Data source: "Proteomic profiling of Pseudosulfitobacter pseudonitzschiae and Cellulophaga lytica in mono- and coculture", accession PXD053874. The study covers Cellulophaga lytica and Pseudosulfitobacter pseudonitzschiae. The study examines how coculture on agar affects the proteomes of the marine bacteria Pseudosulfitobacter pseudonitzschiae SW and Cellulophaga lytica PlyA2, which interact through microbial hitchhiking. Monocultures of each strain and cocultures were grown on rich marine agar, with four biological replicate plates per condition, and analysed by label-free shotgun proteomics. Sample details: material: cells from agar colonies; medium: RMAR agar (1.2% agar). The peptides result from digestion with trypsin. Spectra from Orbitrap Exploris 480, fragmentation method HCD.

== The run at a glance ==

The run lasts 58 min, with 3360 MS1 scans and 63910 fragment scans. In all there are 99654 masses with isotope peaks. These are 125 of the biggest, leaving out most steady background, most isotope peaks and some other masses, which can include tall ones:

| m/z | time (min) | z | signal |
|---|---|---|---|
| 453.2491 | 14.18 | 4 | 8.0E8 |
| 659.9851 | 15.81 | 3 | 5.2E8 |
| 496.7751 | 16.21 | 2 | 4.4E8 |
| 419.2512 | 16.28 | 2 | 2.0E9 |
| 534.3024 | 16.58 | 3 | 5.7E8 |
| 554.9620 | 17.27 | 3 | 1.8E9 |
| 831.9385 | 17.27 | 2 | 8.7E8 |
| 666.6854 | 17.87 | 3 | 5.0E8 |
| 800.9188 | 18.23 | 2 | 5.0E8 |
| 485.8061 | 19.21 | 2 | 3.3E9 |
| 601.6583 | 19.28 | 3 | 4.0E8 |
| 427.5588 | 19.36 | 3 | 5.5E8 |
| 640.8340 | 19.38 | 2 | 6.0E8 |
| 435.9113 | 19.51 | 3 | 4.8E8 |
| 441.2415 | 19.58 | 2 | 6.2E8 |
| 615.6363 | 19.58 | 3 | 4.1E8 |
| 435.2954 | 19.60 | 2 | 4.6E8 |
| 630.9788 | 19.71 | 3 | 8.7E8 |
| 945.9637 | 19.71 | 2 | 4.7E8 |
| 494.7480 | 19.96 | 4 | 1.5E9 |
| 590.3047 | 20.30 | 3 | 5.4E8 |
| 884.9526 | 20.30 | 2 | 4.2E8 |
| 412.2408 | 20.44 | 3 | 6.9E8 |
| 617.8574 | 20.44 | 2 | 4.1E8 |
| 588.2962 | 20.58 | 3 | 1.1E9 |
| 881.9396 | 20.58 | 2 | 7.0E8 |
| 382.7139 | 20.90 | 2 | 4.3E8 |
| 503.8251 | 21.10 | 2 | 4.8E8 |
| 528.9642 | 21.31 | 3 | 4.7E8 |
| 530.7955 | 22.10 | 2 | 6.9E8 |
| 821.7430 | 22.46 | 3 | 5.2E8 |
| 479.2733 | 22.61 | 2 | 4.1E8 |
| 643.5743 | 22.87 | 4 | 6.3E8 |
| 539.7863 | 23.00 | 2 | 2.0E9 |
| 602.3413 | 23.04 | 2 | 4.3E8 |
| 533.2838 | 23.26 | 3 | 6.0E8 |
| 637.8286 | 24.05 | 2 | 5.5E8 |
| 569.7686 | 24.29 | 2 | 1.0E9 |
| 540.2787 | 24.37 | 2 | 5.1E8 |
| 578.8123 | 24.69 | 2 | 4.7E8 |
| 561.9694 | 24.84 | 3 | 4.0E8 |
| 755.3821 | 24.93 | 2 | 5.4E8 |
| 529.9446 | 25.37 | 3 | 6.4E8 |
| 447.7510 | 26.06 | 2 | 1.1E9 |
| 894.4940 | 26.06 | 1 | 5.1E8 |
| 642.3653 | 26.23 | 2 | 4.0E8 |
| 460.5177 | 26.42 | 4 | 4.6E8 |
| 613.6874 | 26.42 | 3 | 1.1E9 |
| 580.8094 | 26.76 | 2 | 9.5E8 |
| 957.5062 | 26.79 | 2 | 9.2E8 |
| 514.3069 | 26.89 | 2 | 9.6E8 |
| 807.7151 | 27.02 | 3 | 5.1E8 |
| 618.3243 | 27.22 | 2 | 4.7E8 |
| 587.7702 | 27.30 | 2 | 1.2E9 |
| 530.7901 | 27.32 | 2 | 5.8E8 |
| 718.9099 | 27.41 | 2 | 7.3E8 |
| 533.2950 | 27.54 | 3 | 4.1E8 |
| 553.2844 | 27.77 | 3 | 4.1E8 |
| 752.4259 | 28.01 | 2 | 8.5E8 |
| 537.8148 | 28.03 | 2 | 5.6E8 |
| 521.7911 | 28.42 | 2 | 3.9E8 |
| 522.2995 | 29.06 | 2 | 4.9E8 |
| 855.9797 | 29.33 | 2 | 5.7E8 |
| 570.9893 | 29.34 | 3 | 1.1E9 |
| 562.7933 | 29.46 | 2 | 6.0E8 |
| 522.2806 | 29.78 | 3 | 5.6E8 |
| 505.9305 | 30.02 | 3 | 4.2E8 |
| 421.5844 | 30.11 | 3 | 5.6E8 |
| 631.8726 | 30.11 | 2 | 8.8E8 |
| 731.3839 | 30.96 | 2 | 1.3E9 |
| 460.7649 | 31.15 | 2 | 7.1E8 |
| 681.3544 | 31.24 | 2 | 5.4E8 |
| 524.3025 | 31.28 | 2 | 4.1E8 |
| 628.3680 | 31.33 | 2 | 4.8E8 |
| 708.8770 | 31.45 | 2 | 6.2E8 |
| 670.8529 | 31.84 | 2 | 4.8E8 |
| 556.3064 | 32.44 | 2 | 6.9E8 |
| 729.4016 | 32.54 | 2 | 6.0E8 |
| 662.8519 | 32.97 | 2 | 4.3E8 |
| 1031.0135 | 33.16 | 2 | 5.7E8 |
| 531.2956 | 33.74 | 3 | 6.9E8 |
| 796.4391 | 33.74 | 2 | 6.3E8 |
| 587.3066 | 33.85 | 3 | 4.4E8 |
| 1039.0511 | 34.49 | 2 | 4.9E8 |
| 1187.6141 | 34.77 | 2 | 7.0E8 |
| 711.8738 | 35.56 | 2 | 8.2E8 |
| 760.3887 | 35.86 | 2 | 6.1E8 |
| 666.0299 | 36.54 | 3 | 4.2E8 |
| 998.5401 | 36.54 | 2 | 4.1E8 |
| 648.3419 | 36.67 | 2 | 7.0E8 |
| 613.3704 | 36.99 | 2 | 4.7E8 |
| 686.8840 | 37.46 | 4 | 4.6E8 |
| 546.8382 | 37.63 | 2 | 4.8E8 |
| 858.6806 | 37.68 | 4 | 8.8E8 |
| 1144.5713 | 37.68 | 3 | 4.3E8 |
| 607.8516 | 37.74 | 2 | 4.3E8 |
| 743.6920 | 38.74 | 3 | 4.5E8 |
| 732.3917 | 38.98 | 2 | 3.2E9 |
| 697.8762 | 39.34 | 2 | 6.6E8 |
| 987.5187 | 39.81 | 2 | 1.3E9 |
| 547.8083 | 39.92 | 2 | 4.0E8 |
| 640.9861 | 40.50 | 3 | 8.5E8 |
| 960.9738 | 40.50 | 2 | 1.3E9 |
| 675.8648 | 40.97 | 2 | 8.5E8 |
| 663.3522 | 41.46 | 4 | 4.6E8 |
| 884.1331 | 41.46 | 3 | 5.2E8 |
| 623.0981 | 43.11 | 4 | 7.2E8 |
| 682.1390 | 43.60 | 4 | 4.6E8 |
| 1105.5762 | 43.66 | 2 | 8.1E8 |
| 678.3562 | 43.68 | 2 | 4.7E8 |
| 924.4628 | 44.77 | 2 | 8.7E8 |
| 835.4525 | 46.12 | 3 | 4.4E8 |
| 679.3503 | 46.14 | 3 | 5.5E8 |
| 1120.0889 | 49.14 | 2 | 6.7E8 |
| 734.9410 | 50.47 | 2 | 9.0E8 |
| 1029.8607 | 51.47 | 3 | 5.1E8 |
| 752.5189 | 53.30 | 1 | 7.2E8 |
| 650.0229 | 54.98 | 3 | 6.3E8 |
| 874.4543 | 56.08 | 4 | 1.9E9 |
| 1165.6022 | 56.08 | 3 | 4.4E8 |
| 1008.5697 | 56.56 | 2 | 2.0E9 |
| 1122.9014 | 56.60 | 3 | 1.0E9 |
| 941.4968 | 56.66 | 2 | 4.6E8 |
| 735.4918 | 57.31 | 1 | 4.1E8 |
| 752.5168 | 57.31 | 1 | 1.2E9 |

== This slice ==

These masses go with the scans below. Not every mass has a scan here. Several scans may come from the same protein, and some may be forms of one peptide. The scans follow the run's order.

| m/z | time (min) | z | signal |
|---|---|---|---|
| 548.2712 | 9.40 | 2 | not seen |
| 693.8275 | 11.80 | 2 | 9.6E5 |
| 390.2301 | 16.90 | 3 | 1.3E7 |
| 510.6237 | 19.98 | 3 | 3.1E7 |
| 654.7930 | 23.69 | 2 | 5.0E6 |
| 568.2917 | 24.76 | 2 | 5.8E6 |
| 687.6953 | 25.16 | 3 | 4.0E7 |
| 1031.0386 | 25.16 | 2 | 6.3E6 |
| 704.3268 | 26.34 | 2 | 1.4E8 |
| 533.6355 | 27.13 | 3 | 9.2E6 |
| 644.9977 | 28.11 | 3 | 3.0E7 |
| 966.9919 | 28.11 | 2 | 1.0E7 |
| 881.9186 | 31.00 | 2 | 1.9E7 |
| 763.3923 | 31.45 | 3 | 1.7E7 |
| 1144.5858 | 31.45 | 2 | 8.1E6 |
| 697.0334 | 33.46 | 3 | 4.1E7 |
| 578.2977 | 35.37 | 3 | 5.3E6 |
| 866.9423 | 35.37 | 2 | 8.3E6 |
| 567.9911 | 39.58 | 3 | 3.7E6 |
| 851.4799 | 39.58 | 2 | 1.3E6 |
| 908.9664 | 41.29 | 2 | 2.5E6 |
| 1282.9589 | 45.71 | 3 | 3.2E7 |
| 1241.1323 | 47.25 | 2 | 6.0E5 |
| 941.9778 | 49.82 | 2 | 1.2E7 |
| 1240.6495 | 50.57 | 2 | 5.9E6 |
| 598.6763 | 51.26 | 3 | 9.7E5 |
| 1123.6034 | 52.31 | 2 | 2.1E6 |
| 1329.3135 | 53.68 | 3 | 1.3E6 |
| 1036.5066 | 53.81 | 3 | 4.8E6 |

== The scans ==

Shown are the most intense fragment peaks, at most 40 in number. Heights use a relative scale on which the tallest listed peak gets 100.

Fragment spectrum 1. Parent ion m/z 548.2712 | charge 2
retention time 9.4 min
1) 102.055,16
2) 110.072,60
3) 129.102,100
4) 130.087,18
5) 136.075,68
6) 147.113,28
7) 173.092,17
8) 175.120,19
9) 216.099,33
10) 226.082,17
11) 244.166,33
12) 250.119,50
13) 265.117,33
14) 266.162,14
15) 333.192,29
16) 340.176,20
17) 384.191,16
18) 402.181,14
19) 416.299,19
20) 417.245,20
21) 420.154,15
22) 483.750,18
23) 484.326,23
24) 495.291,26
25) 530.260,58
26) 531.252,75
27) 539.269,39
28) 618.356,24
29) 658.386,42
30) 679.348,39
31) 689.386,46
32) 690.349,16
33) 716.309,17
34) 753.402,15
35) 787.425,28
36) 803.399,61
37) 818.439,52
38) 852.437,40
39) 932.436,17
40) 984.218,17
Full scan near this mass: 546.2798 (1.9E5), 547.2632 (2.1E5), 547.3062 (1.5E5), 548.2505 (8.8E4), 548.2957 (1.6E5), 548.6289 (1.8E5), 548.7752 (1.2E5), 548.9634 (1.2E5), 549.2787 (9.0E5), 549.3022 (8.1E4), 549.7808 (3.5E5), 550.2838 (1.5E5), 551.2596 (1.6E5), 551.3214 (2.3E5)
Candidate: none found

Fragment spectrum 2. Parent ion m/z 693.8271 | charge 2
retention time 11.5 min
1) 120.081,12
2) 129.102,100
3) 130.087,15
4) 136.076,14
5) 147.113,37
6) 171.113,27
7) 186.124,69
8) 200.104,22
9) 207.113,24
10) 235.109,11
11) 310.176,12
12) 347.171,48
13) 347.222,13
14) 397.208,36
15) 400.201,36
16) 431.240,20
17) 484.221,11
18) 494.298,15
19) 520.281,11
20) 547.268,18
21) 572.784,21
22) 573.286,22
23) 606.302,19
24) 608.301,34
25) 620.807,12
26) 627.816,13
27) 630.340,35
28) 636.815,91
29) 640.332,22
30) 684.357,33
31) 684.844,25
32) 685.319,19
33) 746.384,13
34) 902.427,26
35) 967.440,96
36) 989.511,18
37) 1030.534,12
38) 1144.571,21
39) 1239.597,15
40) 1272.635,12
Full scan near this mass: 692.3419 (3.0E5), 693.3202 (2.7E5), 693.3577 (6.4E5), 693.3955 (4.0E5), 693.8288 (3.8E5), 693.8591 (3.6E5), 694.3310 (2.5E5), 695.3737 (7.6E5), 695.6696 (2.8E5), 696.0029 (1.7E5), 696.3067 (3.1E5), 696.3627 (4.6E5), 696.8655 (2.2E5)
Candidate: none found
Some peaks fit a peptide that may have been co-isolated: IGAGGKFDKDSYK, charge 2, m/z 693.36; its peaks: y1 147.113, b2 171.113, y2 310.176, y3 397.208, y5 640.332, b8 746.384, y7 902.427, b10 989.511, y10 1144.571, b12 1239.597

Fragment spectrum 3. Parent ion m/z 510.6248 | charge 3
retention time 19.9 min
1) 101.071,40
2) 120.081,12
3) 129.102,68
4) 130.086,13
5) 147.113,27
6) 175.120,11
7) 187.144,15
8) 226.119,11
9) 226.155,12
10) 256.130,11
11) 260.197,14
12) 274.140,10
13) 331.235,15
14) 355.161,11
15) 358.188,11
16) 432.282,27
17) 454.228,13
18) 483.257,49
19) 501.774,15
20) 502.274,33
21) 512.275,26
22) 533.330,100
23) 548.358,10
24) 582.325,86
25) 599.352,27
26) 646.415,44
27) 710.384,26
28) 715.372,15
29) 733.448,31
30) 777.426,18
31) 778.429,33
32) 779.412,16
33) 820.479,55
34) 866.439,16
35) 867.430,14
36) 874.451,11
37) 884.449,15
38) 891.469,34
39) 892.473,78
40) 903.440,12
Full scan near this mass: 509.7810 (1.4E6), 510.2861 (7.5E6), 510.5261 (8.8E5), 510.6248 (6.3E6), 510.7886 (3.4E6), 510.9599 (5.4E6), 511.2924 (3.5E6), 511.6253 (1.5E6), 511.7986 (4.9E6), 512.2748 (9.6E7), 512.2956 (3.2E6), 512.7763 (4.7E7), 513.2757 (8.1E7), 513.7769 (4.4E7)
Candidate: KPQEVQSSITTALK, 99%
Fragment assignments:
| m/z | ion |
|---|---|
| 101.071 | imm Q |
| 129.102 | y1-H2O |
| 130.086 | y1-NH3 |
| 147.113 | y1 |
| 226.119 | internal-PQ |
| 226.155 | b2 |
| 256.130 | internal-TTA-H2O |
| 260.197 | y2 |
| 274.140 | internal-TTA |
| 331.235 | y3 |
| 355.161 | internal-PQE |
| 432.282 | y4 |
| 454.228 | internal-PQEV |
| 483.257 | b4 |
| 533.330 | y5 |
| 582.325 | b5 |
| 646.415 | y6 |
| 710.384 | b6 |
| 733.448 | y7 |
| 779.412 | b7-H2O |
| 820.479 | y8 |
| 866.439 | b8-H2O |
| 867.430 | b8-NH3 |
| 884.449 | b8 |

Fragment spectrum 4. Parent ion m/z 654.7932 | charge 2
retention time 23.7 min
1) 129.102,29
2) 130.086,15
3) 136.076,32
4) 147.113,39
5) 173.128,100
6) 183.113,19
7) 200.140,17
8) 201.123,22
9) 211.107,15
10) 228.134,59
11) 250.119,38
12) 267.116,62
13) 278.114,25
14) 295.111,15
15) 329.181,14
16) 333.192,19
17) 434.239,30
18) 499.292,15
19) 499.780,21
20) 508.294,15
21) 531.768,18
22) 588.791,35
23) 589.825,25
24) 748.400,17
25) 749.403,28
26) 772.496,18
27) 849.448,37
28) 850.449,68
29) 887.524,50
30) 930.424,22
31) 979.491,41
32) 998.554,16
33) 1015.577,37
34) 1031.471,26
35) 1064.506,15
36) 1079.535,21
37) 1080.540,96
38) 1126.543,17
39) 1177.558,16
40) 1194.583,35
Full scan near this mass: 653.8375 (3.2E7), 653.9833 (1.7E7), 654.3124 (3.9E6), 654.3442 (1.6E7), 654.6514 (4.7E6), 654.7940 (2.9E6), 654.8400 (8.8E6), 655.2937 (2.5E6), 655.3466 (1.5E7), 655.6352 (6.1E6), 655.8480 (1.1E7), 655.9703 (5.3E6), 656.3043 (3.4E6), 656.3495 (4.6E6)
Candidate: NYTTYEGDAFK, 65%; alternatively none of these, 35%
Fragment assignments:
| m/z | ion |
|---|---|
| 129.102 | y1-H2O |
| 130.086 | y1-NH3 |
| 136.076 | imm Y |
| 147.113 | y1 |
| 250.119 | a2 |
| 278.114 | b2 |
| 930.424 | y8 |
| 1031.471 | y9 |

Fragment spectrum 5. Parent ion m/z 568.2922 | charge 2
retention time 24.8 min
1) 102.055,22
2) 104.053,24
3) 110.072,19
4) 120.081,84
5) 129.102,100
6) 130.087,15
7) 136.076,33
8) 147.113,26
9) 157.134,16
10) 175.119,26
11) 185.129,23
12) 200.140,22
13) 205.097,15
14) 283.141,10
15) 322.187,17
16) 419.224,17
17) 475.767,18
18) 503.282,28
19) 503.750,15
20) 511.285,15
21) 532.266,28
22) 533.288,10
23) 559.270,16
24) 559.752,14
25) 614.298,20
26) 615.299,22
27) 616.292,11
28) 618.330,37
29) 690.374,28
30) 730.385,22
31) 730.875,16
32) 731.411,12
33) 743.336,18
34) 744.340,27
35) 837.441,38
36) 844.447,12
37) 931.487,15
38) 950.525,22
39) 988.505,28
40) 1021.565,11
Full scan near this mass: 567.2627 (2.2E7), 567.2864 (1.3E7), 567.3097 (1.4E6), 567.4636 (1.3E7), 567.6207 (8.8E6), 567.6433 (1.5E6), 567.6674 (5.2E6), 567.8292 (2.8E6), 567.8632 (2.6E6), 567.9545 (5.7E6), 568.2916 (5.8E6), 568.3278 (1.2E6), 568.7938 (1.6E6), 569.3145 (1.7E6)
Candidate: FGSNNLGDALK, 99%
Fragment assignments:
| m/z | ion |
|---|---|
| 120.081 | imm F |
| 129.102 | y1-H2O |
| 130.087 | y1-NH3 |
| 147.113 | y1 |
| 205.097 | b2 |
| 503.282 | y5 |
| 844.447 | y8 |
| 931.487 | y9 |
| 988.505 | y10 |

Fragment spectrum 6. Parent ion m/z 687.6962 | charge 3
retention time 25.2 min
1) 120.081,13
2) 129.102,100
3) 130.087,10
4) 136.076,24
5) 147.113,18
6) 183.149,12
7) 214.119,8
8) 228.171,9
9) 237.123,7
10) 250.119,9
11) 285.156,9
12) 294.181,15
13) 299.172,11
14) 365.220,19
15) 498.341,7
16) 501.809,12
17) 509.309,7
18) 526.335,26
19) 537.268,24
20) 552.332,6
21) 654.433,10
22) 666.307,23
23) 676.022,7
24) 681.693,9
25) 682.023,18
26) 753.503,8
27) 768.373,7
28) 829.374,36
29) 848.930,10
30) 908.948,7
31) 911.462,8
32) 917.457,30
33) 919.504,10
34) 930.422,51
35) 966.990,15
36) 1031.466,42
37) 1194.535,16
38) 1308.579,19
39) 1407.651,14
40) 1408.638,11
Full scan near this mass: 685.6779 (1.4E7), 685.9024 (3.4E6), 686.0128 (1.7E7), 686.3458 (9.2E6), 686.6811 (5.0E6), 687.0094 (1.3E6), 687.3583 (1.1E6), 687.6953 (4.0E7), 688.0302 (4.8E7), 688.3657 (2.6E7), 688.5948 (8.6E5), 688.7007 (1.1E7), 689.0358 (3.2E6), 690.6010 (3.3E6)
Candidate: KVNALKVNYTTYEGDAFK, 99%
Fragment assignments:
| m/z | ion |
|---|---|
| 120.081 | imm F |
| 129.102 | y1-H2O |
| 130.087 | y1-NH3 |
| 136.076 | imm Y |
| 147.113 | y1 |
| 214.119 | internal-VN |
| 228.171 | b2 |
| 285.156 | internal-VNA |
| 294.181 | y2 |
| 299.172 | internal-NAL |
| 365.220 | y3 |
| 498.341 | a5 |
| 509.309 | b5-NH3 |
| 526.335 | b5 |
| 537.268 | y5 |
| 654.433 | b6 |
| 666.307 | y6 |
| 681.693 | p-H2O+++ |
| 682.023 | p-NH3+++ |
| 753.503 | b7 |
| 768.373 | y13++ |
| 829.374 | y7 |
| 848.930 | b15++ |
| 908.948 | y16-NH3++ |
| 917.457 | y16++ |
| 930.422 | y8 |
| 966.990 | y17++ |
| 1031.466 | y9 |
| 1194.535 | y10 |
| 1308.579 | y11 |
| 1407.651 | y12 |

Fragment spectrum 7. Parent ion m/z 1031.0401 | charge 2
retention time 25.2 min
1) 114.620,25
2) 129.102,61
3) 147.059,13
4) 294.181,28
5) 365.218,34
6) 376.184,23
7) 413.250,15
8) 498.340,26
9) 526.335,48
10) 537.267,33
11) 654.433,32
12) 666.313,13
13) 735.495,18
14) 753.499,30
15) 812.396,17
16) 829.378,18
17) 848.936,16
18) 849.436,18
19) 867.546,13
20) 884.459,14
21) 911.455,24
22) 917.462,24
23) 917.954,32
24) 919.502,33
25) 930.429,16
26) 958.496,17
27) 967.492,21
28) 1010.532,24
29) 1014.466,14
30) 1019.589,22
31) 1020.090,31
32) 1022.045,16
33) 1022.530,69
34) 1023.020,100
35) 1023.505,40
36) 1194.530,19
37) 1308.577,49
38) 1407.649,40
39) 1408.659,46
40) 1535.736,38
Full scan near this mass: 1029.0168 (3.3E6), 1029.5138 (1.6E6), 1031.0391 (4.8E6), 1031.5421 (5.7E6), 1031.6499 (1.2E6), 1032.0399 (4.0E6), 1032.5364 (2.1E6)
The same neutral mass as scan 6, in a different charge state and at about the same time. The peaks in common include scan 6's y5, y6, y7, y8, y10, y11, y12 and y16++.
Candidate: KVNALKVNYTTYEGDAFK, 99%
Fragment assignments:
| m/z | ion |
|---|---|
| 129.102 | y1-H2O |
| 294.181 | y2 |
| 365.218 | y3 |
| 413.250 | b4 |
| 498.340 | a5 |
| 526.335 | b5 |
| 537.267 | y5 |
| 654.433 | b6 |
| 666.313 | y6 |
| 735.495 | b7-H2O |
| 753.499 | b7 |
| 829.378 | y7 |
| 848.936 | b15++ |
| 849.436 | b15++ 13C |
| 867.546 | b8 |
| 884.459 | b16++ |
| 917.462 | y16++ |
| 930.429 | y8 |
| 1022.045 | p-H2O++ |
| 1022.530 | p-NH3++ |
| 1194.530 | y10 |
| 1308.577 | y11 |
| 1407.649 | y12 |
| 1408.659 | y12 13C |
| 1535.736 | y13 |

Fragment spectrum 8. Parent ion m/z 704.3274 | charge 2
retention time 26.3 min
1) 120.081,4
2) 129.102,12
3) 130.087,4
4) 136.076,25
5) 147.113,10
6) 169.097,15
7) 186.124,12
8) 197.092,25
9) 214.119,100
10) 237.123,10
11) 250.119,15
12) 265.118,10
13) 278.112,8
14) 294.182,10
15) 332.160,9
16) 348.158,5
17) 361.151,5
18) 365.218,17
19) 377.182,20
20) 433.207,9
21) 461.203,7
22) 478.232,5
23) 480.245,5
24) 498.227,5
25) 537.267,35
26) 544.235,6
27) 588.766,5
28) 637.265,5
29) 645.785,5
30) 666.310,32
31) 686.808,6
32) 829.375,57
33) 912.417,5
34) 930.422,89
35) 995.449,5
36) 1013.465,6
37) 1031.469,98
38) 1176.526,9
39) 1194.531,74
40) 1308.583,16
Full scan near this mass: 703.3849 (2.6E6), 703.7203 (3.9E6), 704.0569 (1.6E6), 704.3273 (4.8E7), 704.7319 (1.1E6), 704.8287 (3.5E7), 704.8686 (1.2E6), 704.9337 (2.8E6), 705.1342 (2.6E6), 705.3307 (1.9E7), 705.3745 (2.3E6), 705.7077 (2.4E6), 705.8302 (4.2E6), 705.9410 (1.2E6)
Compared with scan 7, the neutral mass is about 653.43 Da lighter. Recurring here: scan 7's y2, y3, y5, y6, y7, y8, y10 and y11. Shifted by that mass: scan 7's b8 to 214.119 (b2 here).
Candidate: VNYTTYEGDAFK, 99%
Fragment assignments:
| m/z | ion |
|---|---|
| 120.081 | imm F |
| 129.102 | y1-H2O |
| 130.087 | y1-NH3 |
| 136.076 | imm Y |
| 147.113 | y1 |
| 186.124 | a2 |
| 197.092 | b2-NH3 |
| 214.119 | b2 |
| 237.123 | internal-YT-CO |
| 250.119 | internal-NY-CO |
| 265.118 | internal-YT |
| 278.112 | internal-NY |
| 294.182 | y2 |
| 365.218 | y3 |
| 377.182 | b3 |
| 461.203 | b4-NH3 |
| 478.232 | b4 |
| 480.245 | y4 |
| 537.267 | y5 |
| 588.766 | y10-H2O++ |
| 645.785 | y11-H2O++ |
| 666.310 | y6 |
| 829.375 | y7 |
| 912.417 | y8-H2O |
| 930.422 | y8 |
| 1013.465 | y9-H2O |
| 1031.469 | y9 |
| 1176.526 | y10-H2O |
| 1194.531 | y10 |
| 1308.583 | y11 |

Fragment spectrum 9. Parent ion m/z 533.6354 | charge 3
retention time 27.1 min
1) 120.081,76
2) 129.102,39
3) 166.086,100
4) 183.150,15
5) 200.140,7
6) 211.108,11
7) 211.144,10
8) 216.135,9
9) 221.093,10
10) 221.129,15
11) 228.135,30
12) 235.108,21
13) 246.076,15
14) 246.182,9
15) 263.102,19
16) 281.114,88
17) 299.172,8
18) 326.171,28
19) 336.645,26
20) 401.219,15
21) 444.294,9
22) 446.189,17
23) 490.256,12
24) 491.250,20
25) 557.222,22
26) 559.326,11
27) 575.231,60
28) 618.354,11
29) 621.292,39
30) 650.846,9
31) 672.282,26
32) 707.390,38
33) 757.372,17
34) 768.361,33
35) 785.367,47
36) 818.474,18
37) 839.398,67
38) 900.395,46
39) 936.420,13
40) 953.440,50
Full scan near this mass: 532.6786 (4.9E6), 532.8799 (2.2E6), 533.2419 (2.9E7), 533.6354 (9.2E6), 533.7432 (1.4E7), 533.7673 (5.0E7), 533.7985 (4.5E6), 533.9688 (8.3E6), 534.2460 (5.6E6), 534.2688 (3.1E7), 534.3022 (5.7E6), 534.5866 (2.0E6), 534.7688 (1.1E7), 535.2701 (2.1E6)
Candidate: GKLDRIDEIDGVLR, 90%
Fragment assignments:
| m/z | ion |
|---|---|
| 444.294 | y4 |
| 559.326 | y5 |
| 650.846 | y11++ |
| 707.390 | y12++ |
Probable second peptide in the scan: SKDDEPIDF, charge 2, m/z 533.24; its peaks: y1 166.086, b2 216.135, y2 281.114, b4 446.189, y4 491.250, b5 575.231, b6 672.282, b7 785.367, b8 900.395

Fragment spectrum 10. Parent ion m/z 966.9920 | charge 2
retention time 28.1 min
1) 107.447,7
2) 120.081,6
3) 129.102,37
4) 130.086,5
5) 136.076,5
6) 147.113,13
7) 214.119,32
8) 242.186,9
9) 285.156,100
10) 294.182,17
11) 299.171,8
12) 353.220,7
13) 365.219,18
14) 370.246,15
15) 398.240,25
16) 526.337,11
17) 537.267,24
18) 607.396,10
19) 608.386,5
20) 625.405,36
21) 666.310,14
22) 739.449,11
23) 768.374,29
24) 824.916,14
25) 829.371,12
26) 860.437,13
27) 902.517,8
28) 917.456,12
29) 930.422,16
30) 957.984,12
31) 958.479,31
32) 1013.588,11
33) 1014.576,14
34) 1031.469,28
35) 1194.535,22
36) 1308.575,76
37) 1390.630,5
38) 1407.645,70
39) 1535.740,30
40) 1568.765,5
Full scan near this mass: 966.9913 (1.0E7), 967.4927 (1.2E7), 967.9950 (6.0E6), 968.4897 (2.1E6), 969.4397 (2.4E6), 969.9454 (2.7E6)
Compared with scan 7, the neutral mass is about 128.10 Da lighter. Recurring here: that scan's y6, y7, y8, y10, y11, y12, y13 and y16++. Shifted by that mass: that scan's b4 to 285.156 (b3 here), b5 to 398.240 (b4 here), b6 to 526.337 (b5 here), b7 to 625.405 (b6 here), b8 to 739.449 (b7 here).
Candidate: VNALKVNYTTYEGDAFK, 99%
Fragment assignments:
| m/z | ion |
|---|---|
| 120.081 | imm F |
| 129.102 | y1-H2O |
| 130.086 | y1-NH3 |
| 136.076 | imm Y |
| 147.113 | y1 |
| 214.119 | b2 |
| 242.186 | internal-LK |
| 285.156 | b3 |
| 294.182 | y2 |
| 299.171 | internal-NAL |
| 365.219 | y3 |
| 370.246 | a4 |
| 398.240 | b4 |
| 526.337 | b5 |
| 537.267 | y5 |
| 607.396 | b6-H2O |
| 625.405 | b6 |
| 666.310 | y6 |
| 739.449 | b7 |
| 768.374 | y13++ |
| 824.916 | y14++ |
| 829.371 | y7 |
| 860.437 | y15++ |
| 902.517 | b8 |
| 917.456 | y16++ |
| 930.422 | y8 |
| 957.984 | p-H2O++ |
| 958.479 | p-NH3++ |
| 1031.469 | y9 |
| 1194.535 | y10 |
| 1308.575 | y11 |
| 1390.630 | y12-NH3 |
| 1407.645 | y12 |
| 1535.740 | y13 |
| 1568.765 | b14 |

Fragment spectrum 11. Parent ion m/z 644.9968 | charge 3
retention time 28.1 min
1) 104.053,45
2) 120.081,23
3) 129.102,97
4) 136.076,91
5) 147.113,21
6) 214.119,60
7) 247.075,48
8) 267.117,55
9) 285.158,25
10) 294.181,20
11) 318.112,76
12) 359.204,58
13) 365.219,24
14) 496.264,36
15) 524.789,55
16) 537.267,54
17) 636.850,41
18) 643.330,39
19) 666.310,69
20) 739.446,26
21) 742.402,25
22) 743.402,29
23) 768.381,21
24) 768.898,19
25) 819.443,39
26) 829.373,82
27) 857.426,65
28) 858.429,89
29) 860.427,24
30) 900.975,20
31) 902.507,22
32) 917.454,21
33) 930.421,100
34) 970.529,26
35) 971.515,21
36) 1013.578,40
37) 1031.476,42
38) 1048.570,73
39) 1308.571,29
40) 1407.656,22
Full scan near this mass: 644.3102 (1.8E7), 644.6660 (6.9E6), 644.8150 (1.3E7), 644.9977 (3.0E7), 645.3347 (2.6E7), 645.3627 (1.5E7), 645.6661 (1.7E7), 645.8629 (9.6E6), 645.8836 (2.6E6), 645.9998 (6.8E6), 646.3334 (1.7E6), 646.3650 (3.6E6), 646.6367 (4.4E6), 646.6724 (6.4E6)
The same neutral mass as scan 10, at another charge and at about the same time. The peaks in common include scan 10's y7, y8, y9, y11, y12, y13++, y15++ and y16++.
Candidate: VNALKVNYTTYEGDAFK, 99%
Fragment assignments:
| m/z | ion |
|---|---|
| 120.081 | imm F |
| 129.102 | y1-H2O |
| 136.076 | imm Y |
| 147.113 | y1 |
| 214.119 | b2 |
| 285.158 | b3 |
| 294.181 | y2 |
| 365.219 | y3 |
| 537.267 | y5 |
| 666.310 | y6 |
| 739.446 | b7 |
| 768.381 | y13++ |
| 829.373 | y7 |
| 860.427 | y15++ |
| 902.507 | b8 |
| 917.454 | y16++ |
| 930.421 | y8 |
| 1031.476 | y9 |
| 1308.571 | y11 |
| 1407.656 | y12 |
Probable second peptide in the scan: MDAIDVFHPSR, charge 2, m/z 644.31; its peaks: b2 247.075, b3 318.112, y3 359.204, y4 496.264, y5 643.330, y6 742.402, y7 857.426

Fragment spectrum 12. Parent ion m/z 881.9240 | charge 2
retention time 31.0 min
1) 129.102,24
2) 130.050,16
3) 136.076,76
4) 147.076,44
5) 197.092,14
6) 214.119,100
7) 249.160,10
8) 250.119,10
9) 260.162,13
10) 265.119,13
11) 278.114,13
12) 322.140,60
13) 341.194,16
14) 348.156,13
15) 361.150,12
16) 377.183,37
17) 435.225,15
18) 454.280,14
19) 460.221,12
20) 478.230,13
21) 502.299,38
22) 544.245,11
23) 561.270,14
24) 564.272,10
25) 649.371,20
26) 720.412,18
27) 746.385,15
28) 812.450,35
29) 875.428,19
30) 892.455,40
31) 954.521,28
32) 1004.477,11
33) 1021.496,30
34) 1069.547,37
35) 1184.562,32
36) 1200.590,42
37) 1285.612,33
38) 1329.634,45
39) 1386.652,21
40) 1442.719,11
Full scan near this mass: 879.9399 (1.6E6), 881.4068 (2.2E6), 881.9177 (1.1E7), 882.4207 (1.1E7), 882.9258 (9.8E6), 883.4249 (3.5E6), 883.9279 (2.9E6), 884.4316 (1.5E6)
Relative to scan 8, this peptide measures about 355.19 Da heavier. Shared peaks include scan 8's b2, b3 and b4. Shifted by that mass: scan 8's y1 to 502.299 (y4 here), y2 to 649.371 (y5 here), y3 to 720.412 (y6 here), y5 to 892.455 (y8 here), y6 to 1021.496 (y9 here).
Candidate: VNYTTYEGDAFKNLQ, 99%
Fragment assignments:
| m/z | ion |
|---|---|
| 130.050 | y1-NH3 |
| 136.076 | imm Y |
| 147.076 | y1 |
| 197.092 | b2-NH3 |
| 214.119 | b2 |
| 250.119 | internal-NY-CO |
| 260.162 | y2 |
| 265.119 | internal-YT |
| 278.114 | internal-NY |
| 377.183 | b3 |
| 460.221 | b4-H2O |
| 478.230 | b4 |
| 502.299 | y4 |
| 561.270 | b5-H2O |
| 649.371 | y5 |
| 720.412 | y6 |
| 875.428 | y8-NH3 |
| 892.455 | y8 |
| 1004.477 | y9-NH3 |
| 1021.496 | y9 |
| 1184.562 | y10 |
| 1285.612 | y11 |
| 1386.652 | y12 |
Probable second peptide in the scan: SAYIEMDAAGGMIIGHK, charge 2, m/z 882.43; its peaks: b3 322.140, y3 341.194, b4 435.225, y4 454.280, y8 812.450, y10 954.521, y11 1069.547, y12 1200.590, y13 1329.634, y14 1442.719

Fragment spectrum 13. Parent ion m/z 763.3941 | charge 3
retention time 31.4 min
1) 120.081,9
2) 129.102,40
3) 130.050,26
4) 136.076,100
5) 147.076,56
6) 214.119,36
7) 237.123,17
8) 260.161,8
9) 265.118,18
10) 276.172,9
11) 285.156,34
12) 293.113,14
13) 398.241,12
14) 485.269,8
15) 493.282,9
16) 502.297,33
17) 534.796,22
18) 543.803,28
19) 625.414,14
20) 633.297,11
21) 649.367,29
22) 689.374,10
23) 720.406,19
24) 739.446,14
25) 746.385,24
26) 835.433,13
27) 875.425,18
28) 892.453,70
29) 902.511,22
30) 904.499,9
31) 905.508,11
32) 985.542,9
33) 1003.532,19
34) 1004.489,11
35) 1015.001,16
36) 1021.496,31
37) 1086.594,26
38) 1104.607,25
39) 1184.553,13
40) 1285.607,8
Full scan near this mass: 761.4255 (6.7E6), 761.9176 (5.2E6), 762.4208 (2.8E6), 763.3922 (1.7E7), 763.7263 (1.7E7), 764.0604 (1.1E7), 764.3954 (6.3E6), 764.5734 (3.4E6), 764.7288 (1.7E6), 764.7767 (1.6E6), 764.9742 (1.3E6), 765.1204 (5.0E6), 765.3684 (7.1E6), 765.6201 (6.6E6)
Against scan 10, this peptide measures about 355.19 Da heavier. Recurring here: that scan's b2, b3, b4, b7 and b8. Shifted by that mass: that scan's y1 to 502.297 (y4 here), y2 to 649.367 (y5 here), y3 to 720.406 (y6 here), y5 to 892.453 (y8 here), y6 to 1021.496 (y9 here).
Candidate: VNALKVNYTTYEGDAFKNLQ, 99%
Fragment assignments:
| m/z | ion |
|---|---|
| 120.081 | imm F |
| 130.050 | y1-NH3 |
| 136.076 | imm Y |
| 147.076 | y1 |
| 214.119 | b2 |
| 237.123 | internal-YT-CO |
| 260.161 | y2 |
| 265.118 | internal-YT |
| 276.172 | internal-FK |
| 285.156 | b3 |
| 293.113 | internal-YE |
| 398.241 | b4 |
| 485.269 | y4-NH3 |
| 493.282 | b9-H2O++ |
| 502.297 | y4 |
| 543.803 | b10-H2O++ |
| 649.367 | y5 |
| 720.406 | y6 |
| 739.446 | b7 |
| 835.433 | y7 |
| 875.425 | y8-NH3 |
| 892.453 | y8 |
| 902.511 | b8 |
| 985.542 | b9-H2O |
| 1015.001 | b18++ |
| 1021.496 | y9 |
| 1086.594 | b10-H2O |
| 1104.607 | b10 |
| 1184.553 | y10 |
| 1285.607 | y11 |

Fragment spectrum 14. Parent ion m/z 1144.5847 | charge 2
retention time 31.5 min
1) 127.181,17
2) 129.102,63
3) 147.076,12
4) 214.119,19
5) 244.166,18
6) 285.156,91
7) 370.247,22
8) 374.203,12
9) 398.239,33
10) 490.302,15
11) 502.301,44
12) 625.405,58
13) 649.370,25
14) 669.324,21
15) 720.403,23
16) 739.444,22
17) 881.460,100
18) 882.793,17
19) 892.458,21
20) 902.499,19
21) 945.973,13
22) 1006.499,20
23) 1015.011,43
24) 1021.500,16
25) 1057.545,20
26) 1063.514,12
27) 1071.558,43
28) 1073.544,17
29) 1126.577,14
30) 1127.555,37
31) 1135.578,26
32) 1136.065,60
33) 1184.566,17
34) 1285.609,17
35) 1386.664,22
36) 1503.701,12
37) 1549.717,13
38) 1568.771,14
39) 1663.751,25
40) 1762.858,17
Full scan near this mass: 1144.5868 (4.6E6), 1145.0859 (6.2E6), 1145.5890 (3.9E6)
Same neutral mass as scan 13, at another charge and at about the same time. Shared peaks include that scan's y1, y4, y5, y6, y8, y9, y10 and y11.
Candidate: VNALKVNYTTYEGDAFKNLQ, 99%
Fragment assignments:
| m/z | ion |
|---|---|
| 147.076 | y1 |
| 214.119 | b2 |
| 285.156 | b3 |
| 370.247 | a4 |
| 374.203 | y3 |
| 398.239 | b4 |
| 502.301 | y4 |
| 625.405 | b6 |
| 649.370 | y5 |
| 720.403 | y6 |
| 739.444 | b7 |
| 892.458 | y8 |
| 902.499 | b8 |
| 945.973 | y16++ |
| 1006.499 | b18-NH3++ |
| 1015.011 | b18++ |
| 1021.500 | y9 |
| 1071.558 | b19++ |
| 1135.578 | p-H2O++ |
| 1136.065 | p-NH3++ |
| 1184.566 | y10 |
| 1285.609 | y11 |
| 1386.664 | y12 |
| 1549.717 | y13 |
| 1568.771 | b14 |
| 1663.751 | y14 |
| 1762.858 | y15 |

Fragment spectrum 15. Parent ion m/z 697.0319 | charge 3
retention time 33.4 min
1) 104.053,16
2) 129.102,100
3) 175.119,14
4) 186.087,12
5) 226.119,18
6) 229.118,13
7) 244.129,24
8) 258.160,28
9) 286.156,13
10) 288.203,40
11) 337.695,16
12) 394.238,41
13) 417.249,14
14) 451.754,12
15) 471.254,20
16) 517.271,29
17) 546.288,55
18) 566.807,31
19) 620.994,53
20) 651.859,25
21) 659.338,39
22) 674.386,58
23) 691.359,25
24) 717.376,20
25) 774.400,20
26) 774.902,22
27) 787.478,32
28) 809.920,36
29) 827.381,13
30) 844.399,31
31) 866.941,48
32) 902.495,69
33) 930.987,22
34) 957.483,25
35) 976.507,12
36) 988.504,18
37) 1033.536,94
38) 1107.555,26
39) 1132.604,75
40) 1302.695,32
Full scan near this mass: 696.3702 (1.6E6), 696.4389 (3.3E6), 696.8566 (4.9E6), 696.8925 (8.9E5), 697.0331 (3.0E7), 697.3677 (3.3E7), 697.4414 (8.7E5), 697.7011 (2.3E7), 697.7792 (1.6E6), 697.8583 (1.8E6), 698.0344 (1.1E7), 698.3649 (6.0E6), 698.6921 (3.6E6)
Candidate: IDKNANMGIVMDIKEELR, 99%
Fragment assignments:
| m/z | ion |
|---|---|
| 104.053 | imm M |
| 175.119 | y1 |
| 186.087 | internal-NA |
| 229.118 | b2 |
| 244.129 | internal-DK |
| 288.203 | y2 |
| 337.695 | y5++ |
| 394.238 | y6++ |
| 417.249 | y3 |
| 451.754 | y7++ |
| 471.254 | b4 |
| 517.271 | y8++ |
| 546.288 | y4 |
| 566.807 | y9++ |
| 620.994 | y16+++ |
| 651.859 | y11++ |
| 659.338 | y17+++ |
| 674.386 | y5 |
| 691.359 | p-NH3+++ |
| 717.376 | y12++ |
| 774.400 | y13++ |
| 774.902 | y13++ 13C |
| 809.920 | y14++ |
| 844.399 | b8 |
| 866.941 | y15++ |
| 902.495 | y7 |
| 930.987 | y16++ |
| 957.483 | b9 |
| 988.504 | y17++ |
| 1033.536 | y8 |
| 1132.604 | y9 |

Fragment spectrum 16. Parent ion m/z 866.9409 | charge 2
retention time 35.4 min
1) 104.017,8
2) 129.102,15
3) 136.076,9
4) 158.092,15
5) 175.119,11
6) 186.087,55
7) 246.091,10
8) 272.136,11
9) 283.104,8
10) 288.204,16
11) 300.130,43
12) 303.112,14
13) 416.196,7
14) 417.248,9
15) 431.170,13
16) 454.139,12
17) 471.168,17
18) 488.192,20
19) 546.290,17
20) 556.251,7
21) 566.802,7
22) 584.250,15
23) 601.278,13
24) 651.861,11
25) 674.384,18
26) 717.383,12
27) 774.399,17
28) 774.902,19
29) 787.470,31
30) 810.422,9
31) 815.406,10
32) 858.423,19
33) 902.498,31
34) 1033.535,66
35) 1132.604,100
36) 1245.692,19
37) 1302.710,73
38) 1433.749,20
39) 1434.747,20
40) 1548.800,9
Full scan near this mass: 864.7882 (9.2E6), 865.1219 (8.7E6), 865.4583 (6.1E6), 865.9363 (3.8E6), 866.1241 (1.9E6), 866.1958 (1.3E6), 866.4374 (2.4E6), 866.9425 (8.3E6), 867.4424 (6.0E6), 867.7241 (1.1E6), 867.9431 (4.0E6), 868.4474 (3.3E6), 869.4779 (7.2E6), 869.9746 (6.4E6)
Relative to scan 15, this peptide measures about 356.21 Da lighter. Shared peaks include that scan's y5, y7, y8, y9, y9++, y11++, y12++ and y13++. Moved by the same mass: that scan's b8 to 488.192 (b5 here), b9 to 601.278 (b6 here).
Candidate: NANMGIVMDIKEELR, 99%
Fragment assignments:
| m/z | ion |
|---|---|
| 158.092 | a2 |
| 175.119 | y1 |
| 186.087 | b2 |
| 246.091 | internal-NM |
| 272.136 | a3 |
| 283.104 | b3-NH3 |
| 288.204 | y2 |
| 300.130 | b3 |
| 303.112 | internal-NMG |
| 416.196 | internal-NMGI |
| 417.248 | y3 |
| 431.170 | b4 |
| 471.168 | b5-NH3 |
| 488.192 | b5 |
| 546.290 | y4 |
| 566.802 | y9++ |
| 584.250 | b6-NH3 |
| 601.278 | b6 |
| 651.861 | y11++ |
| 674.384 | y5 |
| 717.383 | y12++ |
| 774.399 | y13++ |
| 774.902 | y13++ 13C |
| 787.470 | y6 |
| 858.423 | p-NH3++ |
| 902.498 | y7 |
| 1033.535 | y8 |
| 1132.604 | y9 |
| 1245.692 | y10 |
| 1302.710 | y11 |
| 1433.749 | y12 |
| 1434.747 | y12 13C |

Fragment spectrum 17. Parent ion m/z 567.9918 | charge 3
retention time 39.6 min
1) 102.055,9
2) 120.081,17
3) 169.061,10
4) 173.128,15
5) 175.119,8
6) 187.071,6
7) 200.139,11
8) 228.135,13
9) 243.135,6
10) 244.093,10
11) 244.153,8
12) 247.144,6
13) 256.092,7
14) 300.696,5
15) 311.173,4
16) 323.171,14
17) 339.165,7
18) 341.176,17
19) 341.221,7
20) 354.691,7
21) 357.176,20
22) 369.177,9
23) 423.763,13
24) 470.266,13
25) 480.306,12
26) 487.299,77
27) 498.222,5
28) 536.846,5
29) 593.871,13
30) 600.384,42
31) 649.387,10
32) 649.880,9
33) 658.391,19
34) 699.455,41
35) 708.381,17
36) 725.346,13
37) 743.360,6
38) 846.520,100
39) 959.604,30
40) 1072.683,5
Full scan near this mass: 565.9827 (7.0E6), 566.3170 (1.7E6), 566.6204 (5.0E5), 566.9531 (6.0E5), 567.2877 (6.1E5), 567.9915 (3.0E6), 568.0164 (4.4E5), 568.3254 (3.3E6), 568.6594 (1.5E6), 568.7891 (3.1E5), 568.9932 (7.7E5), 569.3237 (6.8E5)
Candidate: EGSLENLIFVLPSKR, 99%
Fragment assignments:
| m/z | ion |
|---|---|
| 102.055 | a1 |
| 120.081 | imm F |
| 169.061 | b2-H2O |
| 175.119 | y1 |
| 187.071 | b2 |
| 200.139 | internal-NL-CO |
| 228.135 | internal-NL |
| 243.135 | internal-LE |
| 244.093 | internal-EN |
| 244.153 | y4++ |
| 247.144 | internal-FV |
| 256.092 | b3-H2O |
| 300.696 | y5++ |
| 339.165 | internal-LEN-H2O |
| 341.221 | y6-H2O++ |
| 357.176 | internal-LEN |
| 369.177 | b4-H2O |
| 423.763 | y7++ |
| 470.266 | y4-NH3 |
| 480.306 | y8++ |
| 487.299 | y4 |
| 498.222 | b5-H2O |
| 536.846 | y9++ |
| 593.871 | y10++ |
| 600.384 | y5 |
| 649.387 | y11-H2O++ |
| 649.880 | y11-NH3++ |
| 658.391 | y11++ |
| 699.455 | y6 |
| 725.346 | b7-H2O |
| 743.360 | b7 |
| 846.520 | y7 |
| 959.604 | y8 |
| 1072.683 | y9 |

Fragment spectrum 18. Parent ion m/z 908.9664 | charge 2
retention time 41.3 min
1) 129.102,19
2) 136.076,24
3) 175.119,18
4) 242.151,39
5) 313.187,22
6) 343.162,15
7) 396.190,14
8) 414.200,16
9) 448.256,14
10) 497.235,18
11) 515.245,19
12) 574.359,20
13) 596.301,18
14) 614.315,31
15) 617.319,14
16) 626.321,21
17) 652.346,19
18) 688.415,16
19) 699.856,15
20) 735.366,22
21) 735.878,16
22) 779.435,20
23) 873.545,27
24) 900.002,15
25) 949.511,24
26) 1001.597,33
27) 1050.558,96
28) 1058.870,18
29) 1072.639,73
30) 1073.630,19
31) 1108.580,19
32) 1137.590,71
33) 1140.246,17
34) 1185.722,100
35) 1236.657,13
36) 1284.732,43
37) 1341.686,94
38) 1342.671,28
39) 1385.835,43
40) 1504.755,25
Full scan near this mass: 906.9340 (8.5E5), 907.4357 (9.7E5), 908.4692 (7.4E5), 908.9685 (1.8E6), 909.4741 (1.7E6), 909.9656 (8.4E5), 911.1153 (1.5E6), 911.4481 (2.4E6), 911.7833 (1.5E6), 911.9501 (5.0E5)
Candidate: GIAAYGFSPTSLSNYIR, 90%
Fragment assignments:
| m/z | ion |
|---|---|
| 136.076 | imm Y |
| 175.119 | y1 |
| 242.151 | b3 |
| 313.187 | b4 |
| 652.346 | y5 |
| 1050.558 | y9 |
| 1137.590 | y10 |
| 1341.686 | y12 |
| 1504.755 | y13 |

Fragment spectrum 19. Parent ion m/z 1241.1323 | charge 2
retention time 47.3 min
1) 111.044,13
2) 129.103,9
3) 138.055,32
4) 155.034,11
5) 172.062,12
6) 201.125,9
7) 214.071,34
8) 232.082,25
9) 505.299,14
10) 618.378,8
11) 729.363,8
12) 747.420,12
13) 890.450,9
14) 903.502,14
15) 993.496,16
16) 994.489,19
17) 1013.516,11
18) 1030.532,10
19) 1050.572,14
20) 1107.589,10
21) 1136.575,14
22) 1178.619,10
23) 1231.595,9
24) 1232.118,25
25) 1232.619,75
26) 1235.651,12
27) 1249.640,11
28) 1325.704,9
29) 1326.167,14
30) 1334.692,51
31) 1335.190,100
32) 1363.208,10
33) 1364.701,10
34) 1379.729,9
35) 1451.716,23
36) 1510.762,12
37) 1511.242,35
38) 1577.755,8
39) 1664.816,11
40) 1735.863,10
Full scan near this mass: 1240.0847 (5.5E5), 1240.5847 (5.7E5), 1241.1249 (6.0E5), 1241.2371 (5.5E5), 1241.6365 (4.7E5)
Candidate: QLNDKFANVSEVGDYVLEEIAK, 90%
Fragment assignments:
| m/z | ion |
|---|---|
| 129.103 | y1-H2O |
| 201.125 | y2-NH3 |
| 729.363 | b6-NH3 |
| 1013.516 | b9-NH3 |
| 1030.532 | b9 |
| 1136.575 | y10 |
| 1232.118 | p-H2O++ |
| 1232.619 | p-NH3++ |
| 1235.651 | y11 |
| 1364.701 | y12 |
| 1451.716 | y13 |
| 1664.816 | y15 |
| 1735.863 | y16 |

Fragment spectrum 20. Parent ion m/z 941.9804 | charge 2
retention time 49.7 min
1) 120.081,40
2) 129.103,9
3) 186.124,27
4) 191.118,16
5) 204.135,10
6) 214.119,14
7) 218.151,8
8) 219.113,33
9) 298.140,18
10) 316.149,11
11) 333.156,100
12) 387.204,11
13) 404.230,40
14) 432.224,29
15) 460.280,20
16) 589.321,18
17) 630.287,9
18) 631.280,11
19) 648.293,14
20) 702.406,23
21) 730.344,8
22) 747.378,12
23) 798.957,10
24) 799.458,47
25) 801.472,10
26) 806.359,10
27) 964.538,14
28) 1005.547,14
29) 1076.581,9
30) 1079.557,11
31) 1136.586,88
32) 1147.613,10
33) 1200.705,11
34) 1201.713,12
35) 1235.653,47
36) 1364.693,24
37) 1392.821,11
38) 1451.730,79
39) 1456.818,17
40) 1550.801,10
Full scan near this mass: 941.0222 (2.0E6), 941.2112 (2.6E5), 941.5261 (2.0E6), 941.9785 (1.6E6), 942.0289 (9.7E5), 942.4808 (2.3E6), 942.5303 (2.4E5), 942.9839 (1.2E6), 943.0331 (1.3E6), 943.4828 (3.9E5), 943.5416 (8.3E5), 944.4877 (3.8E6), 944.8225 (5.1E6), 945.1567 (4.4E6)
Against scan 19, this peptide measures about 598.30 Da lighter. The peaks in common include that scan's y10, y11, y12 and y13. Moved by the same mass: scan 19's b9 to 432.224 (b4 here).
Candidate: FANVSEVGDYVLEEIAK, 99%
Fragment assignments:
| m/z | ion |
|---|---|
| 120.081 | imm F |
| 129.103 | y1-H2O |
| 186.124 | internal-NV-CO |
| 191.118 | a2 |
| 214.119 | internal-NV |
| 218.151 | y2 |
| 219.113 | b2 |
| 298.140 | internal-VSE-H2O |
| 316.149 | internal-VSE |
| 333.156 | b3 |
| 404.230 | a4 |
| 432.224 | b4 |
| 460.280 | y4 |
| 589.321 | y5 |
| 630.287 | b6-H2O |
| 631.280 | b6-NH3 |
| 648.293 | b6 |
| 702.406 | y6 |
| 730.344 | b7-NH3 |
| 801.472 | y7 |
| 964.538 | y8 |
| 1079.557 | y9 |
| 1136.586 | y10 |
| 1235.653 | y11 |
| 1364.693 | y12 |
| 1451.730 | y13 |
| 1550.801 | y14 |

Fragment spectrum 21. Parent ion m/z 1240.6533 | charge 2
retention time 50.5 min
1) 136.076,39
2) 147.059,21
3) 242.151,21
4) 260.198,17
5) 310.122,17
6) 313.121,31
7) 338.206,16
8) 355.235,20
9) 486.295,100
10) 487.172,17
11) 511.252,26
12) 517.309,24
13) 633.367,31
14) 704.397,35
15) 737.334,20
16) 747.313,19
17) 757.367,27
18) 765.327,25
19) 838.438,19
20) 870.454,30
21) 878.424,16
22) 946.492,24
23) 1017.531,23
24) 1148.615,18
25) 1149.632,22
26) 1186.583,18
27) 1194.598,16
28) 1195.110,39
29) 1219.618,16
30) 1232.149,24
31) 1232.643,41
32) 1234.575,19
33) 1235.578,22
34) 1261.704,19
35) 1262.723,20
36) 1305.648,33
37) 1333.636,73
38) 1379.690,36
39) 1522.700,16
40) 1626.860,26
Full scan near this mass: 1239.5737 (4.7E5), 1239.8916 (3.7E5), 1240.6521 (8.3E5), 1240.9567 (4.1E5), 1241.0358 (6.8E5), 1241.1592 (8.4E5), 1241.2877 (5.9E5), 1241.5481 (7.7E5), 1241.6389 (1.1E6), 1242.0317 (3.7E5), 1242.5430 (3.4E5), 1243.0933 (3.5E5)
Candidate: QLLADSNISNYITETIAFPEIK, 90%
Fragment assignments:
| m/z | ion |
|---|---|
| 136.076 | imm Y |
| 242.151 | b2 |
| 260.198 | y2 |
| 338.206 | b3-NH3 |
| 355.235 | b3 |
| 486.295 | y4 |
| 633.367 | y5 |
| 704.397 | y6 |
| 838.438 | b8-NH3 |
| 1148.615 | y10 |
| 1219.618 | b11 |
| 1232.149 | p-NH3++ |
| 1232.643 | p-NH3++ 13C |
| 1261.704 | y11 |

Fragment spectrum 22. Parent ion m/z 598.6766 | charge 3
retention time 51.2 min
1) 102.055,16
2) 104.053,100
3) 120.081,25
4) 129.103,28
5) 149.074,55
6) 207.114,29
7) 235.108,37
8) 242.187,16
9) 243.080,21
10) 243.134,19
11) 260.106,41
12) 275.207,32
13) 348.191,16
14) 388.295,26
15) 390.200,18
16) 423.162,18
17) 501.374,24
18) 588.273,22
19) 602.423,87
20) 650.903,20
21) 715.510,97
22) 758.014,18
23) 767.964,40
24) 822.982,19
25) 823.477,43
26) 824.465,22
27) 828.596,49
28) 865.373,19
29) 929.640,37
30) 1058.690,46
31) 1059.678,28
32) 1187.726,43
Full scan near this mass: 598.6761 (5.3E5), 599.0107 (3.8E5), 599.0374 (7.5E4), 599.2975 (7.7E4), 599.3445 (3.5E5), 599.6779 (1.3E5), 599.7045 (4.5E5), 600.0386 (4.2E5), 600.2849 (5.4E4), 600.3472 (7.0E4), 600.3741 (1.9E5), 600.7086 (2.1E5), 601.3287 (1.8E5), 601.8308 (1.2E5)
Candidate: MQSFLEETLLTIIKK, 99%
Fragment assignments:
| m/z | ion |
|---|---|
| 102.055 | imm E |
| 104.053 | imm M |
| 120.081 | imm F |
| 129.103 | y1-H2O |
| 207.114 | internal-SF-CO |
| 235.108 | internal-SF |
| 242.187 | internal-IK |
| 243.080 | b2-NH3 |
| 243.134 | internal-LE |
| 260.106 | b2 |
| 275.207 | y2 |
| 348.191 | internal-SFL |
| 388.295 | y3 |
| 390.200 | internal-FLE |
| 501.374 | y4 |
| 602.423 | y5 |
| 650.903 | y11++ |
| 715.510 | y6 |
| 767.964 | y13++ |
| 822.982 | y14-H2O++ |
| 823.477 | y14-NH3++ |
| 824.465 | b14++ |
| 828.596 | y7 |
| 865.373 | b7 |
| 929.640 | y8 |
| 1058.690 | y9 |
| 1187.726 | y10 |

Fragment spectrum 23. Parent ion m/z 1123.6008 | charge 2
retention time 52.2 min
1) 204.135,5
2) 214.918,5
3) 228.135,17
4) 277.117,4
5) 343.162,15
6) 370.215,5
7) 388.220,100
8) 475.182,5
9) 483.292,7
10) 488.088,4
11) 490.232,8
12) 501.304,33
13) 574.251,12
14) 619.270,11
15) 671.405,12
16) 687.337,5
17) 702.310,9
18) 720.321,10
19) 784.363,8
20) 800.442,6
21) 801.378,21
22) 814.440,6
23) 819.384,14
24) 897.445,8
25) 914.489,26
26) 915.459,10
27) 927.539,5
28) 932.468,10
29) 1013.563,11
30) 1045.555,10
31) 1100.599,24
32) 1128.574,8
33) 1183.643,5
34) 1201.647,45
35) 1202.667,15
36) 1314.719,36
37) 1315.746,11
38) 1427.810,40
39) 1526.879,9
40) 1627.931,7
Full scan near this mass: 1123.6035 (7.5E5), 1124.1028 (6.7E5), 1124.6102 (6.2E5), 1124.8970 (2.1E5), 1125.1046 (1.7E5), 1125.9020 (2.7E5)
Candidate: NLDFETVLLTSVNEGILPSGK, 99%
Fragment assignments:
| m/z | ion |
|---|---|
| 204.135 | y2 |
| 228.135 | b2 |
| 277.117 | internal-FE |
| 343.162 | b3 |
| 370.215 | y4-H2O |
| 388.220 | y4 |
| 483.292 | y5-H2O |
| 490.232 | b4 |
| 501.304 | y5 |
| 619.270 | b5 |
| 671.405 | y7 |
| 702.310 | b6-H2O |
| 720.321 | b6 |
| 800.442 | y8 |
| 801.378 | b7-H2O |
| 819.384 | b7 |
| 914.489 | y9 |
| 915.459 | b8-NH3 |
| 932.468 | b8 |
| 1013.563 | y10 |
| 1045.555 | b9 |
| 1100.599 | y11 |
| 1128.574 | b10-H2O |
| 1183.643 | y12-H2O |
| 1201.647 | y12 |
| 1314.719 | y13 |
| 1427.810 | y14 |
| 1526.879 | y15 |
| 1627.931 | y16 |

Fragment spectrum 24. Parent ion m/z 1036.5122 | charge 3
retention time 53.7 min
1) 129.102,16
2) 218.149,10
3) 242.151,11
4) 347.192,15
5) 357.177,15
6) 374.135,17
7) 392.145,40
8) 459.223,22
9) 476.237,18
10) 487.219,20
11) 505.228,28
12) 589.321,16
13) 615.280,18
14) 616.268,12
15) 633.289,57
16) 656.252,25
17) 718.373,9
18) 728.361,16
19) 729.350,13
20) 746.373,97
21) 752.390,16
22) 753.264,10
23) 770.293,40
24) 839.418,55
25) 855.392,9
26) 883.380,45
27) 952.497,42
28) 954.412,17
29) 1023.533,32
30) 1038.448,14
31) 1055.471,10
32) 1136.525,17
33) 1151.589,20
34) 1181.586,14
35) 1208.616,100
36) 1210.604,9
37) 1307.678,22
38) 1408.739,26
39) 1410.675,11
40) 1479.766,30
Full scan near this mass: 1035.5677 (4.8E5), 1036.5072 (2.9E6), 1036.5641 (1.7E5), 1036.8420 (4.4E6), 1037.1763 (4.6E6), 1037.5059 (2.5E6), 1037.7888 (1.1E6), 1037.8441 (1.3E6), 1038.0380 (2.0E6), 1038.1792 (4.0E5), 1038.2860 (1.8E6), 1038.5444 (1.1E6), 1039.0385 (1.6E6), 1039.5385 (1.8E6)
Candidate: EFDIQIPDDQAENIATVGQAISYIEEAK, 99%
Fragment assignments:
| m/z | ion |
|---|---|
| 129.102 | y1-H2O |
| 218.149 | y2 |
| 242.151 | internal-IQ |
| 347.192 | y3 |
| 357.177 | internal-DIQ |
| 374.135 | b3-H2O |
| 392.145 | b3 |
| 476.237 | y4 |
| 487.219 | b4-H2O |
| 505.228 | b4 |
| 589.321 | y5 |
| 615.280 | b5-H2O |
| 616.268 | b5-NH3 |
| 633.289 | b5 |
| 656.252 | internal-PDDQAE |
| 718.373 | a6 |
| 728.361 | b6-H2O |
| 729.350 | b6-NH3 |
| 746.373 | b6 |
| 752.390 | y6 |
| 839.418 | y7 |
| 952.497 | y8 |
| 1023.533 | y9 |
| 1055.471 | b9-H2O |
| 1151.589 | y10 |
| 1181.586 | y22++ |
| 1208.616 | y11 |
| 1307.678 | y12 |
| 1408.739 | y13 |
| 1479.766 | y14 |

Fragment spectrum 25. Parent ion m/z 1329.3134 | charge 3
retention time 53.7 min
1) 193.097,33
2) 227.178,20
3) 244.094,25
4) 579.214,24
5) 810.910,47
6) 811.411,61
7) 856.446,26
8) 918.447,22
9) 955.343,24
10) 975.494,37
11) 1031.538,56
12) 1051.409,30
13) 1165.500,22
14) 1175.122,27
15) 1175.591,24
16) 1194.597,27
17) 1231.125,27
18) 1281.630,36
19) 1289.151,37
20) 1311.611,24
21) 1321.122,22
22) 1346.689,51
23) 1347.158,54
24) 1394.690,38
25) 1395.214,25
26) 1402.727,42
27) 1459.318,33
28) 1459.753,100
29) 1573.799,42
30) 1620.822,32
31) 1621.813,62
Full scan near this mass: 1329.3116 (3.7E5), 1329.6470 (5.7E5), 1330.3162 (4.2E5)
Candidate: GYNEDFNDIIIDDLGTQLLTN(deam)PELSYHNFSASAGLK, 75%; alternatively GYNEDFNDIIIDDLGTQ(deam)LLTNPELSYHNFSASAGLK, 10%; alternatively GYNEDFNDIIIDDLGTQLLTNPELSYHNFSASAGLK as its M+1 isotope, 5%
The extra dalton could be deamidation or an isotope peak.
Fragment assignments (first sequence):
| m/z | ion |
|---|---|
| 193.097 | a2 |
| 227.178 | internal-II |
| 244.094 | internal-NE |
| 579.214 | b5 |
| 810.910 | y15++ |
| 811.411 | y15++ 13C |
| 955.343 | b8 |
| 975.494 | y18++ |
| 1031.538 | y10 |
| 1051.409 | b9-NH3 |
| 1194.597 | y11 |
| 1281.630 | y12 |
| 1289.151 | y24++ |
| 1346.689 | y25++ |
| 1394.690 | y13 |
| 1459.753 | y27++ |
| 1573.799 | y29++ |
| 1620.822 | y15 |
| 1621.813 | y30-H2O++ |

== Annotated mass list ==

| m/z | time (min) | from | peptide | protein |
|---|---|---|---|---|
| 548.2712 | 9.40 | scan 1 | not assigned | - |
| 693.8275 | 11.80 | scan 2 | not assigned | - |
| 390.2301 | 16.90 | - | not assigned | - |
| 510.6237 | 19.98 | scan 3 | KPQEVQSSITTALK | Biopolymer transport protein ExbD/TolR (F0RC18) |
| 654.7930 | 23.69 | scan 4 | NYTTYEGDAFK (uncertain) | Biopolymer transport protein ExbD/TolR (F0RC18), if the peptide is right |
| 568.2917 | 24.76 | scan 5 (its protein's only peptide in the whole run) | FGSNNLGDALK | TonB-dependent receptor plug (F0RDS0) (rests on one peptide) |
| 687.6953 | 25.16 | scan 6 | KVNALKVNYTTYEGDAFK | Biopolymer transport protein ExbD/TolR (F0RC18) |
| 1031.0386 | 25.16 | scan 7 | KVNALKVNYTTYEGDAFK | Biopolymer transport protein ExbD/TolR (F0RC18) |
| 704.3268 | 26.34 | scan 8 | VNYTTYEGDAFK | Biopolymer transport protein ExbD/TolR (F0RC18) |
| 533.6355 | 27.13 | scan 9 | GKLDRIDEIDGVLR | PD-(D/E)XK endonuclease-like domain-containing protein (F0RGP1) |
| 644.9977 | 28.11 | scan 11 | VNALKVNYTTYEGDAFK | Biopolymer transport protein ExbD/TolR (F0RC18) |
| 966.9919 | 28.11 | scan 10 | VNALKVNYTTYEGDAFK | Biopolymer transport protein ExbD/TolR (F0RC18) |
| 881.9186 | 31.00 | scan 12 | VNYTTYEGDAFKNLQ | Biopolymer transport protein ExbD/TolR (F0RC18) |
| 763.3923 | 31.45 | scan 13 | VNALKVNYTTYEGDAFKNLQ | Biopolymer transport protein ExbD/TolR (F0RC18) |
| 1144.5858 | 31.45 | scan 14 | VNALKVNYTTYEGDAFKNLQ | Biopolymer transport protein ExbD/TolR (F0RC18) |
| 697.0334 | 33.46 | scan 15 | IDKNANMGIVMDIKEELR | Biopolymer transport protein ExbD/TolR (F0RC18) |
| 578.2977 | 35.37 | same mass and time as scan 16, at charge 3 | NANMGIVMDIKEELR | Biopolymer transport protein ExbD/TolR (F0RC18) |
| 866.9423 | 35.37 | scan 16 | NANMGIVMDIKEELR | Biopolymer transport protein ExbD/TolR (F0RC18) |
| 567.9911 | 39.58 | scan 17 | EGSLENLIFVLPSKR | PD-(D/E)XK endonuclease-like domain-containing protein (F0RGP1) |
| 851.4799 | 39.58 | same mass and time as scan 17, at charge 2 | EGSLENLIFVLPSKR | PD-(D/E)XK endonuclease-like domain-containing protein (F0RGP1) |
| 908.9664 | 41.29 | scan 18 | GIAAYGFSPTSLSNYIR | PD-(D/E)XK endonuclease-like domain-containing protein (F0RGP1) |
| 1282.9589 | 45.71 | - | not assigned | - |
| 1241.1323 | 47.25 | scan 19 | QLNDKFANVSEVGDYVLEEIAK | Biopolymer transport protein ExbD/TolR (F0RC18) |
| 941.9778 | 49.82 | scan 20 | FANVSEVGDYVLEEIAK | Biopolymer transport protein ExbD/TolR (F0RC18) |
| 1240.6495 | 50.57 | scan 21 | QLLADSNISNYITETIAFPEIK | PD-(D/E)XK endonuclease-like domain-containing protein (F0RGP1) |
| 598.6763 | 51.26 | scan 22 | MQSFLEETLLTIIKK | PD-(D/E)XK endonuclease-like domain-containing protein (F0RGP1) |
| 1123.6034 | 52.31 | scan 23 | NLDFETVLLTSVNEGILPSGK | PD-(D/E)XK endonuclease-like domain-containing protein (F0RGP1) |
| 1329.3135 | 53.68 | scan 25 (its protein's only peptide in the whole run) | GYNEDFNDIIIDDLGTQLLTN(deam)PELSYHNFSASAGLK (uncertain) | TonB-dependent receptor plug (F0RDS0) (rests on one peptide) |
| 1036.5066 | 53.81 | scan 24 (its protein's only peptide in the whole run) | EFDIQIPDDQAENIATVGQAISYIEEAK | acpP (rests on one peptide) |

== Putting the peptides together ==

- Scans 3, 6, 7, 8, 10, 11, 12, 13, 14, 15, 16, 19 and 20: 10 peptides of Biopolymer transport protein ExbD/TolR (Celly_1829, F0RC18). These scans cover residues 86-160 of its 160 residues. Scan 4 may belong here too.
- Scans 5 and 25: 2 peptides of TonB-dependent receptor plug (Celly_2009, F0RDS0). These scans cover residues 135-145 and 501-536 of its 798 residues.
- Scans 9, 17, 18, 21, 22 and 23: 6 peptides of PD-(D/E)XK endonuclease-like domain-containing protein (Celly_1242, F0RGP1). These scans cover residues 1-30, 515-535, 597-618, 639-655 and 790-803 of its 910 residues.